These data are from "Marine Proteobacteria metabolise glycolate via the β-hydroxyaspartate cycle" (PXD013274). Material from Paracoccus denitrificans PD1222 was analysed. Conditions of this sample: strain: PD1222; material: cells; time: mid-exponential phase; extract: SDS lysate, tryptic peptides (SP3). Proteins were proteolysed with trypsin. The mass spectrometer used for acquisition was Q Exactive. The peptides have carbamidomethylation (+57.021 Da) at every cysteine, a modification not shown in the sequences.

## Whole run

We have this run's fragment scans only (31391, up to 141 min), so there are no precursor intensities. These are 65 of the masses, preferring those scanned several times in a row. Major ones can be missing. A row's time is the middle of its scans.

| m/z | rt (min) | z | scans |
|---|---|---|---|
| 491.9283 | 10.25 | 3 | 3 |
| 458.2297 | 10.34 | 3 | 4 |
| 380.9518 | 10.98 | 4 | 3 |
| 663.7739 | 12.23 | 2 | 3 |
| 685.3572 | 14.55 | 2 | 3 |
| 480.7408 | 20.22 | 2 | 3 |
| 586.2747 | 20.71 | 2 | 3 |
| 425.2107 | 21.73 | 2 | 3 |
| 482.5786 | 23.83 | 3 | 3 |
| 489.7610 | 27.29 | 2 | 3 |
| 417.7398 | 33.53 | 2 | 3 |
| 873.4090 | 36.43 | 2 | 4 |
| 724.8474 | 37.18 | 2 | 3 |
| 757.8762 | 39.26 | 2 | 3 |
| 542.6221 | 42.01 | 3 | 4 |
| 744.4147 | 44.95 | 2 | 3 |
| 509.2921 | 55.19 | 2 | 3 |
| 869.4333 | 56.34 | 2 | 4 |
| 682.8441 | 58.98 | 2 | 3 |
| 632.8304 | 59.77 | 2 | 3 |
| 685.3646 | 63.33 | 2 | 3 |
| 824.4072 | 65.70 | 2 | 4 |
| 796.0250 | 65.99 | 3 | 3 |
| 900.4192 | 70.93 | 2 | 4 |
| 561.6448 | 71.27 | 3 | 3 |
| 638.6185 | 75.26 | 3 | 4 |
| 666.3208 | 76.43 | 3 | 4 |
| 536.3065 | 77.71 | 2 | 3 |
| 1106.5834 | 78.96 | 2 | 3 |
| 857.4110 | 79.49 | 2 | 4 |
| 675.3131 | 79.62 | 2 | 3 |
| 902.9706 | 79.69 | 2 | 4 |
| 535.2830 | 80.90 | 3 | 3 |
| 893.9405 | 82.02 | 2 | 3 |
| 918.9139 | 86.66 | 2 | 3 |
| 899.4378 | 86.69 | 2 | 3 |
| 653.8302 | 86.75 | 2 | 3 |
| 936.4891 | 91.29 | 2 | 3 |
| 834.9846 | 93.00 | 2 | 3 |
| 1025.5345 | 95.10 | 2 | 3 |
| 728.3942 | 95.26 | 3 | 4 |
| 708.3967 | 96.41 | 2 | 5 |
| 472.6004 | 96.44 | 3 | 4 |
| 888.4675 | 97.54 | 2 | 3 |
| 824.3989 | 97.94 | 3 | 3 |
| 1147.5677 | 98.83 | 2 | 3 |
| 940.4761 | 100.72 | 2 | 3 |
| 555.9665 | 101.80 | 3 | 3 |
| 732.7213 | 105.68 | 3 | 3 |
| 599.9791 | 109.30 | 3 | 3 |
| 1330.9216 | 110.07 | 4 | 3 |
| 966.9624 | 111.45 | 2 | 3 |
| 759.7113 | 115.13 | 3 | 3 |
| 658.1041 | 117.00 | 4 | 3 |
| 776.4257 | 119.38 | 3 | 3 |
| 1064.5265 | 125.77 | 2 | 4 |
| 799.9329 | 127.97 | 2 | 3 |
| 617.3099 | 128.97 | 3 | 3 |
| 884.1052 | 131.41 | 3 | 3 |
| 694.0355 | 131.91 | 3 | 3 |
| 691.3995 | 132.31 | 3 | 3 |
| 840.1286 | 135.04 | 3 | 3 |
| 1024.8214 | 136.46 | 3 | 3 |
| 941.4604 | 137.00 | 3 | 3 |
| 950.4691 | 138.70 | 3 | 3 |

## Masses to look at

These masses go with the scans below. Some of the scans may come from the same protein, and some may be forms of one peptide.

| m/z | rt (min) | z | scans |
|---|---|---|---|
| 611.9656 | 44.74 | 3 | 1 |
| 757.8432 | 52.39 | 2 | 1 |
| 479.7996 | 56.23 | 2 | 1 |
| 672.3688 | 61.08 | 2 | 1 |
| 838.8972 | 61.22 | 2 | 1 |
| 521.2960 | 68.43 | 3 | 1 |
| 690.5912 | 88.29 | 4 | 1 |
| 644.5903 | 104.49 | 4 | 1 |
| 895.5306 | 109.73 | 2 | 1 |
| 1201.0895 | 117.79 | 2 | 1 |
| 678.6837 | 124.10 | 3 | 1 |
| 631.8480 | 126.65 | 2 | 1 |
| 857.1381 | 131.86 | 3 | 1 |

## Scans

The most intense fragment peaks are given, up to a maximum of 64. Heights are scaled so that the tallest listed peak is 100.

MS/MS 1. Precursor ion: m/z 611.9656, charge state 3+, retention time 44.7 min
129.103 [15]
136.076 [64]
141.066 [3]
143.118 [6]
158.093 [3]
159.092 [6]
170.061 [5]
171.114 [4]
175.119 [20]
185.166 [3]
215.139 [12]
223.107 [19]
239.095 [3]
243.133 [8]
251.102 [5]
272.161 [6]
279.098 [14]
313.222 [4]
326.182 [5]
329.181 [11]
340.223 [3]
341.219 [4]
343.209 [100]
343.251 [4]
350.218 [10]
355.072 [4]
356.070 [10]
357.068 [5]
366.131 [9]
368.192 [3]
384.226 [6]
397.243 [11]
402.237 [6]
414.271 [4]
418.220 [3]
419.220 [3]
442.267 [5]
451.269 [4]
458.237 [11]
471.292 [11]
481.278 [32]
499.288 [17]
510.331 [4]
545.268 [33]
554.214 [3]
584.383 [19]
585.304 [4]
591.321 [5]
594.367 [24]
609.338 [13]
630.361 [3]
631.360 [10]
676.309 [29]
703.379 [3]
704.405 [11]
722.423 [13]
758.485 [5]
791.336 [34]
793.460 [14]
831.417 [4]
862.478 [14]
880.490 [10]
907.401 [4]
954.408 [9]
Candidate peptides: {"LVHTGTIASYDMSDPAR": "99%"}
From: Oxidoreductase domain protein (Pden_0315, A1AYT5)
Annotation: Y immonium = 136.08, y1-NH3 = 158.09, y1 = 175.12, a2 = 185.17, int(TI) = 215.14, int(SY-CO) = 223.11, int(SY) = 251.10, int(GTI) = 272.16, int(YD) = 279.10, y3-NH3 = 326.18, y3 = 343.21, b3 = 350.22, int(SYD) = 366.13, b4 = 451.27, y4 = 458.24, y5 = 545.27, b6-H2O = 591.32, b6 = 609.34, y6 = 676.31, b7-H2O = 704.41, b7 = 722.42, y7 = 791.34, b8 = 793.46, b9-H2O = 862.48, b9 = 880.49, y8 = 954.41

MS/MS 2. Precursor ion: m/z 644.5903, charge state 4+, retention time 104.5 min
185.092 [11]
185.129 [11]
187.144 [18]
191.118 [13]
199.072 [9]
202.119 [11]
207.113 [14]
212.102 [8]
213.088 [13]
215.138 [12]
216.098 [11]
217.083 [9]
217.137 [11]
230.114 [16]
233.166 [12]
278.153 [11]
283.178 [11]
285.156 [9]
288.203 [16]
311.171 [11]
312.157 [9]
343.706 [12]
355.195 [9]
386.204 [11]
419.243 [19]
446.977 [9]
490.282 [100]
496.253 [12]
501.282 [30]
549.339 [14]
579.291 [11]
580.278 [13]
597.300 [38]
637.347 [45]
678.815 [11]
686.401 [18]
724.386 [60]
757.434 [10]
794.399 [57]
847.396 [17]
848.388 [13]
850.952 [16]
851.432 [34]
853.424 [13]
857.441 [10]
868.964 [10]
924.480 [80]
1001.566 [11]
Candidate peptides: {"QTGLNTIFIDAERDPFAHGFVVK": "90%"}
From: 4-hydroxyproline 2-epimerase (hypF, A1BBM5)
Annotation: a2 = 202.12, b2-H2O = 212.10, b2-NH3 = 213.09, b2 = 230.11, int(GLN) = 285.16, y6(2+) = 343.71, int(TGLN) = 386.20, b5-H2O = 496.25, y9(2+) = 501.28, y5 = 549.34, b6-H2O = 597.30, y6 = 686.40, y7 = 757.43, y14(2+) = 794.40, y15(2+) = 850.95, b8-H2O = 857.44, y16(2+) = 924.48, y9 = 1001.57

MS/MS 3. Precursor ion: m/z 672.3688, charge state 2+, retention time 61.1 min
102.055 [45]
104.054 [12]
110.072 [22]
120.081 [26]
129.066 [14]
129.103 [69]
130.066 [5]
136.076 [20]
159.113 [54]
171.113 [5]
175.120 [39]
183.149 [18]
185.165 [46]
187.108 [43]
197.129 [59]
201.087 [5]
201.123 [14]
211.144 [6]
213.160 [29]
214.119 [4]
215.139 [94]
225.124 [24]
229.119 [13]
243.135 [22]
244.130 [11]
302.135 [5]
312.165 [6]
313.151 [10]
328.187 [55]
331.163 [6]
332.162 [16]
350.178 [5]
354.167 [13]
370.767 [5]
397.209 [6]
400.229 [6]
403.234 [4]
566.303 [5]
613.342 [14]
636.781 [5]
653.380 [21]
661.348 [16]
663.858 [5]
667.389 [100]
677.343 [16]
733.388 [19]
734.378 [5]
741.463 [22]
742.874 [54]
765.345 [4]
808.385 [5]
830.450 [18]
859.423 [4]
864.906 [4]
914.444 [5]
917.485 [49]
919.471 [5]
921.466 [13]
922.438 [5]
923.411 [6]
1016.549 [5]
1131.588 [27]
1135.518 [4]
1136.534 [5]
Candidate peptides: {"VLDVSYPVAAPGR": "99%"}
From: Monooxygenase, FAD-binding protein (Pden_3613, A1B836)
Annotation: Y immonium = 136.08, y1 = 175.12, a2 = 185.17, b2 = 213.16, int(DVS) = 302.14, y3-NH3 = 312.17, b3 = 328.19, y4 = 400.23, y11(2+) = 566.30, prec-NH3(2+) = 663.86, y7 = 667.39, b6 = 677.34, y8 = 830.45, y9 = 917.49, y10 = 1016.55, y11 = 1131.59

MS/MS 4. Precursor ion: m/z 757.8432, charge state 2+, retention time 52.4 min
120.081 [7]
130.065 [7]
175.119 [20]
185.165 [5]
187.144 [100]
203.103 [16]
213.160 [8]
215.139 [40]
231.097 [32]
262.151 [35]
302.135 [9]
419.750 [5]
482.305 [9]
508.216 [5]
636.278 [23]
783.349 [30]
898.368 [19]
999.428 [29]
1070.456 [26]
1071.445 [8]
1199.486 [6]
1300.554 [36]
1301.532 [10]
Candidate peptides: {"TITEATDFGAMDSR": "99%"}
From: Oxidoreductase domain protein (Pden_0315, A1AYT5)
Annotation: F immonium = 120.08, y1 = 175.12, a2 = 187.14, int(TE-CO) = 203.10, b2 = 215.14, int(TE) = 231.10, y2 = 262.15, int(TEA) = 302.14, y4 = 508.22, y6 = 636.28, y7 = 783.35, y8 = 898.37, y9 = 999.43, y10 = 1070.46, y11 = 1199.49, y12 = 1300.55

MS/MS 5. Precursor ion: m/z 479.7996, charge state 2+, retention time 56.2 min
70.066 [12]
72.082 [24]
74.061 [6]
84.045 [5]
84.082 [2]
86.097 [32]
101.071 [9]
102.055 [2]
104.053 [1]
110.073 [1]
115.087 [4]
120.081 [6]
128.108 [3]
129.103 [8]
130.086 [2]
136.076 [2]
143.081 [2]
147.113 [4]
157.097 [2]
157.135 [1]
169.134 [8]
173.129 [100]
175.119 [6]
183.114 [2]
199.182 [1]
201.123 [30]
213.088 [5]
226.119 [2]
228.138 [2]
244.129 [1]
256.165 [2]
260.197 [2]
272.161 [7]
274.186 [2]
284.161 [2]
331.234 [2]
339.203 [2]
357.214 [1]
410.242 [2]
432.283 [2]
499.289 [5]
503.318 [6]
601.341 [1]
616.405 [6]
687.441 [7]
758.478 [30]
Candidate peptides: {"TVAALATALK": "99%"}
From: RelE-like cytotoxic translational repressor of toxin-antitoxin stability system (Pden_0484, A1AZA2)
Annotation: V immonium = 72.08, a1 = 74.06, K-NH3 immonium = 84.08, L/I immonium = 86.10, int(AA-CO) = 115.09, y1-H2O = 129.10, y1-NH3 = 130.09, int(AA) = 143.08, y1 = 147.11, a2 = 173.13, b2-H2O = 183.11, b2 = 201.12, int(ATA-H2O) = 226.12, int(ATA) = 244.13, int(AAL) = 256.17, y2 = 260.20, b3 = 272.16, y3 = 331.23, int(ALAT) = 357.21, y4 = 432.28, y5 = 503.32, y6 = 616.41, y7 = 687.44, y8 = 758.48

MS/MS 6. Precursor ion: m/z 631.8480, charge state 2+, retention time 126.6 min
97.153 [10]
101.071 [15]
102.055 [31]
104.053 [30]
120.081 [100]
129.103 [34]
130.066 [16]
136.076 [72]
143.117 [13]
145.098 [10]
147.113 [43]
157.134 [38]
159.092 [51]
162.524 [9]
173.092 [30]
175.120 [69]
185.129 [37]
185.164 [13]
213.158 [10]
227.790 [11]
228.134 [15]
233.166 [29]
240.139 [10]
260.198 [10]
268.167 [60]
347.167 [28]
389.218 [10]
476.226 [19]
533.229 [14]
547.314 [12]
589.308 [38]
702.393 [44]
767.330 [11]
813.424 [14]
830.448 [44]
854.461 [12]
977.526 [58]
Candidate peptides: {"ATLFQLLWDR": "99%"}
From: Monooxygenase, FAD-binding protein (Pden_3613, A1B836)
Annotation: Q immonium = 101.07, F immonium = 120.08, a2 = 145.10, W immonium = 159.09, b2 = 173.09, y1 = 175.12, b3-H2O = 268.17, int(LFQ) = 389.22, y3 = 476.23, y4 = 589.31, y5 = 702.39, y6-NH3 = 813.42, y6 = 830.45, y7 = 977.53

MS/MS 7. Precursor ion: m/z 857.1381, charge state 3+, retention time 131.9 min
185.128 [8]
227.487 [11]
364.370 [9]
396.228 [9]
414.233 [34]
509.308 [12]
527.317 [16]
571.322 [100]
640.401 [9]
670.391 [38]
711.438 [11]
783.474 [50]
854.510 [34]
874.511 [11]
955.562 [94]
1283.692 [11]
Candidate peptides: {"ALTGAILAYANNIDNVTALVPAVER": "99%"}
From: nitric oxide dioxygenase (Pden_1689, A1B2P2)
Annotation: b2 = 185.13, b5-H2O = 396.23, b5 = 414.23, b6-H2O = 509.31, b6 = 527.32, y5 = 571.32, b7 = 640.40, y6 = 670.39, b8 = 711.44, y7 = 783.47, y8 = 854.51, b9 = 874.51, y9 = 955.56, y12 = 1283.69

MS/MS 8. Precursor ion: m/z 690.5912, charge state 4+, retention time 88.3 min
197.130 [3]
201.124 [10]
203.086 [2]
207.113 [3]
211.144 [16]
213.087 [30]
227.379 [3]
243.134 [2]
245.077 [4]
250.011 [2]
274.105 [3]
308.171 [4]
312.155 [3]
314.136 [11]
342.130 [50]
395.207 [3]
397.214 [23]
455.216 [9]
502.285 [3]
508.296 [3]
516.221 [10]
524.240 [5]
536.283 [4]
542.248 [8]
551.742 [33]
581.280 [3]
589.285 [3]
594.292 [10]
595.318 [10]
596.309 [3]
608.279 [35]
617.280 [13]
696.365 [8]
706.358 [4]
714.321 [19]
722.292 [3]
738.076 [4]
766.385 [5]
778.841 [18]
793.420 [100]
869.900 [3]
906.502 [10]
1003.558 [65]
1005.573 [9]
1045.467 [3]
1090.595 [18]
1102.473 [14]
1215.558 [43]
Candidate peptides: {"AVHDGHPEGMALPDELSPLPTSLYGR": "99%"}
From: NAD-dependent epimerase/dehydratase (Pden_2809, A1B5U9)
Annotation: int(LS) = 201.12, int(MA) = 203.09, int(LP) = 211.14, int(PD) = 213.09, int(EL) = 243.13, int(DE) = 245.08, b3 = 308.17, int(PDE) = 342.13, y3 = 395.21, y7(2+) = 397.21, int(LPDE) = 455.22, y9(2+) = 502.29, y4 = 508.30, b10(2+) = 516.22, int(PDELS) = 542.25, b11(2+) = 551.74, a6 = 589.29, y5 = 595.32, b12(2+) = 608.28, b6 = 617.28, y6 = 696.37, b7 = 714.32, b15(2+) = 778.84, y7 = 793.42, b17-H2O(2+) = 869.90, y8 = 906.50, y9 = 1003.56, y10 = 1090.60, b11 = 1102.47, b12 = 1215.56

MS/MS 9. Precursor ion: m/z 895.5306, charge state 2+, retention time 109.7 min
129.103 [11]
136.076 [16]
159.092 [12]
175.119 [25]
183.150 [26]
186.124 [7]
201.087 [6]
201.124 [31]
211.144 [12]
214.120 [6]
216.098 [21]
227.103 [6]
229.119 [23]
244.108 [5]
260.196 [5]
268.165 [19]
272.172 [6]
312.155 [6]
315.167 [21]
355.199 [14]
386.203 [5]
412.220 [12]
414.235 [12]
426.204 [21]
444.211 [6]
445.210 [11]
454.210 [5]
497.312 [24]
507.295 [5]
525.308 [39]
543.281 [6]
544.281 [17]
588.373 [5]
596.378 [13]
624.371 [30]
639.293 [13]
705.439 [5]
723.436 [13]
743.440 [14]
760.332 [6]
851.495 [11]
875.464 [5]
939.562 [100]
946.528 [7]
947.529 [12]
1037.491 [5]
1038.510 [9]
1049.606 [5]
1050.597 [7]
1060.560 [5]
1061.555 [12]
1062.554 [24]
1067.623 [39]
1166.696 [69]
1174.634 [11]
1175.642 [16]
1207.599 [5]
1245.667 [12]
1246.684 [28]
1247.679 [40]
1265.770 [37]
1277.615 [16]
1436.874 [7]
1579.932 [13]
Candidate peptides: {"PLGSGLVVQPVGLAVLDR": "99%"}
From: Monooxygenase, FAD-binding protein (Pden_3613, A1B836)
Annotation: y1 = 175.12, a2 = 183.15, int(LD-CO) = 201.12, b2 = 211.14, int(LD) = 229.12, b3 = 268.17, int(LGSG) = 315.17, b4 = 355.20, y3-NH3 = 386.20, b5 = 412.22, a6 = 497.31, b6-H2O = 507.30, b6 = 525.31, a7 = 596.38, b7 = 624.37, b8-H2O = 705.44, b8 = 723.44, y7 = 743.44, b9 = 851.50, y9 = 939.56, y10-H2O = 1049.61, y10-NH3 = 1050.60, y10 = 1067.62, y11 = 1166.70, y12 = 1265.77, y16 = 1579.93

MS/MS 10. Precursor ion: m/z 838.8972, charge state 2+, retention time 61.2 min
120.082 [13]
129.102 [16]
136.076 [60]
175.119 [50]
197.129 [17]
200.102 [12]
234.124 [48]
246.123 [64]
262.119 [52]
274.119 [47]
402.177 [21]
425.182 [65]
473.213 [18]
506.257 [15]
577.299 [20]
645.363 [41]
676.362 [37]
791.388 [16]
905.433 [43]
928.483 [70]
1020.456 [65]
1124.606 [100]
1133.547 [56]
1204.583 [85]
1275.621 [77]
Candidate peptides: {"SWQAALDNDVATTER": "99%"}
From: Oxidoreductase domain protein (Pden_0315, A1AYT5)
Annotation: y1 = 175.12, int(QA) = 200.10, a2 = 246.12, b2 = 274.12, b3 = 402.18, b4 = 473.21, y4 = 506.26, y5 = 577.30, y6 = 676.36, y7 = 791.39, y8 = 905.43, y9 = 1020.46, y10 = 1133.55, y11 = 1204.58, y12 = 1275.62

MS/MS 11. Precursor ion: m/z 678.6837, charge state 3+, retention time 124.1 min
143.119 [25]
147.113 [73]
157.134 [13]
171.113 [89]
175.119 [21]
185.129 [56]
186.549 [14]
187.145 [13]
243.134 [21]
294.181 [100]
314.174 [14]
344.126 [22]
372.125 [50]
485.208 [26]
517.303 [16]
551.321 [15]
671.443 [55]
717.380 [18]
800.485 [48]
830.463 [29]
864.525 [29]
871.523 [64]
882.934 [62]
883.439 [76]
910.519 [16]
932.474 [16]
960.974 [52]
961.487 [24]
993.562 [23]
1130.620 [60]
Candidate peptides: {"LGVGDEFWHESIIGSIFK": "99%"}
From: 4-hydroxyproline 2-epimerase (hypF, A1BBM5)
Annotation: a2 = 143.12, y1 = 147.11, b2 = 171.11, y2 = 294.18, y5 = 551.32, y8 = 864.53, y15(2+) = 882.93, y15(2+) 13C = 883.44, y16(2+) = 932.47, y17(2+) = 960.97, y9 = 993.56, y10 = 1130.62

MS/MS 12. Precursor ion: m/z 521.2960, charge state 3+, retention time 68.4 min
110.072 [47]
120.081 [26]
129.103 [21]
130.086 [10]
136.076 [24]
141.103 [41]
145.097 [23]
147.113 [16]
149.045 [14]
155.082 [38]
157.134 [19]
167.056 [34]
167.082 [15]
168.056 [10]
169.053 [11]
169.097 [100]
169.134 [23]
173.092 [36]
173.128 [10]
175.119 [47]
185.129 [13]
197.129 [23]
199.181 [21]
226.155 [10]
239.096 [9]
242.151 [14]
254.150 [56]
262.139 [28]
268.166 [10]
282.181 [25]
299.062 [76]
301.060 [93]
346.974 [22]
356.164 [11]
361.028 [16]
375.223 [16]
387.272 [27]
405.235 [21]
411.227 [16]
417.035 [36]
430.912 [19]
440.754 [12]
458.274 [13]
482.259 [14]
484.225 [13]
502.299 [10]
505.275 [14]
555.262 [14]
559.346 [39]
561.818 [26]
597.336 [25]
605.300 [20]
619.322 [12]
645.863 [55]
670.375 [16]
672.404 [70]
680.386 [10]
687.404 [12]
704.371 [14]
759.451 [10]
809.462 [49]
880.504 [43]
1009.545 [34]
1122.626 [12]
Candidate peptides: {"ATVPAIEAHGLDIVR": "99%"}
From: nitric oxide dioxygenase (Pden_1689, A1B2P2)
Annotation: H immonium = 110.07, a2 = 145.10, b2-H2O = 155.08, b2 = 173.09, y1 = 175.12, b3-H2O = 254.15, int(VPA) = 268.17, int(PAI) = 282.18, y3 = 387.27, y7(2+) = 405.24, int(PAIE) = 411.23, y12(3+) = 430.91, y8(2+) = 440.75, int(PAIEA) = 482.26, y4 = 502.30, y9(2+) = 505.28, y10(2+) = 561.82, y11(2+) = 597.34, int(PAIEAH) = 619.32, y12(2+) = 645.86, y6 = 672.40, y7 = 809.46, y8 = 880.50, y9 = 1009.55, y10 = 1122.63

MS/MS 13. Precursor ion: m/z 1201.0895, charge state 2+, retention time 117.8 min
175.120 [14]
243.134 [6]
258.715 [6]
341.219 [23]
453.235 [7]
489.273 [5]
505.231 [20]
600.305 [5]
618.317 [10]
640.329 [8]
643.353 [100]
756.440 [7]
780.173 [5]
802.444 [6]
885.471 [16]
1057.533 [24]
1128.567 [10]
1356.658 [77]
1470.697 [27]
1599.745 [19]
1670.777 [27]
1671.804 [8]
Candidate peptides: {"ELIDFLAENPMAGDEIPGTGGVR": "99%"}
From: RelE-like cytotoxic translational repressor of toxin-antitoxin stability system (Pden_0484, A1AZA2)
Annotation: y1 = 175.12, b2 = 243.13, b4-H2O = 453.24, y5 = 489.27, b5-H2O = 600.31, b5 = 618.32, y7 = 643.35, y8 = 756.44, b7 = 802.44, y9 = 885.47, y11 = 1057.53, y12 = 1128.57, y14 = 1356.66, y15 = 1470.70, y16 = 1599.75, y17 = 1670.78

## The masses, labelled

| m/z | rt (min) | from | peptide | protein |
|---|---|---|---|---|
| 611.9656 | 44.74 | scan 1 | LVHTGTIASYDMSDPAR | Oxidoreductase domain protein (A1AYT5) |
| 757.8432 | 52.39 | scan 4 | TITEATDFGAMDSR | Oxidoreductase domain protein (A1AYT5) |
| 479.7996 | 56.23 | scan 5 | TVAALATALK | RelE-like cytotoxic translational repressor of toxin-antitoxin stability system (A1AZA2) |
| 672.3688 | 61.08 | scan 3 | VLDVSYPVAAPGR | Monooxygenase, FAD-binding protein (A1B836) |
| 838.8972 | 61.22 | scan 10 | SWQAALDNDVATTER | Oxidoreductase domain protein (A1AYT5) |
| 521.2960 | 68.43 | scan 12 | ATVPAIEAHGLDIVR | nitric oxide dioxygenase (A1B2P2) |
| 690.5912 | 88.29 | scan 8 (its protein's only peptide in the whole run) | AVHDGHPEGMALPDELSPLPTSLYGR | NAD-dependent epimerase/dehydratase (A1B5U9) (rests on one peptide) |
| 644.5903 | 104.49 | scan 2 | QTGLNTIFIDAERDPFAHGFVVK | hypF |
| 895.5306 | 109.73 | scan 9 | PLGSGLVVQPVGLAVLDR | Monooxygenase, FAD-binding protein (A1B836) |
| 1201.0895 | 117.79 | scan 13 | ELIDFLAENPMAGDEIPGTGGVR | RelE-like cytotoxic translational repressor of toxin-antitoxin stability system (A1AZA2) |
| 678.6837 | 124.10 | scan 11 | LGVGDEFWHESIIGSIFK | hypF |
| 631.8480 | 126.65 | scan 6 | ATLFQLLWDR | Monooxygenase, FAD-binding protein (A1B836) |
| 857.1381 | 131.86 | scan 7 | ALTGAILAYANNIDNVTALVPAVER | nitric oxide dioxygenase (A1B2P2) |

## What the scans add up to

- Scans 1, 4 and 10: 3 peptides of Oxidoreductase domain protein (Pden_0315, A1AYT5). These scans cover residues 444-458 and 471-501 of its 694 residues.
- Scans 2 and 11: 2 peptides of 4-hydroxyproline 2-epimerase (hypF, A1BBM5). These scans cover residues 270-287 and 312-334 of its 334 residues.
- Scans 3, 6 and 9: 3 peptides of Monooxygenase, FAD-binding protein (Pden_3613, A1B836). These scans cover residues 39-56, 83-95 and 100-109 of its 390 residues.
- Scans 5 and 13: 2 peptides of RelE-like cytotoxic translational repressor of toxin-antitoxin stability system (Pden_0484, A1AZA2). These scans cover residues 25-47 and 96-105 of its 112 residues.
- Scans 7 and 12: 2 peptides of nitric oxide dioxygenase (Pden_1689, A1B2P2). These scans cover residues 15-29 and 59-83 of its 402 residues.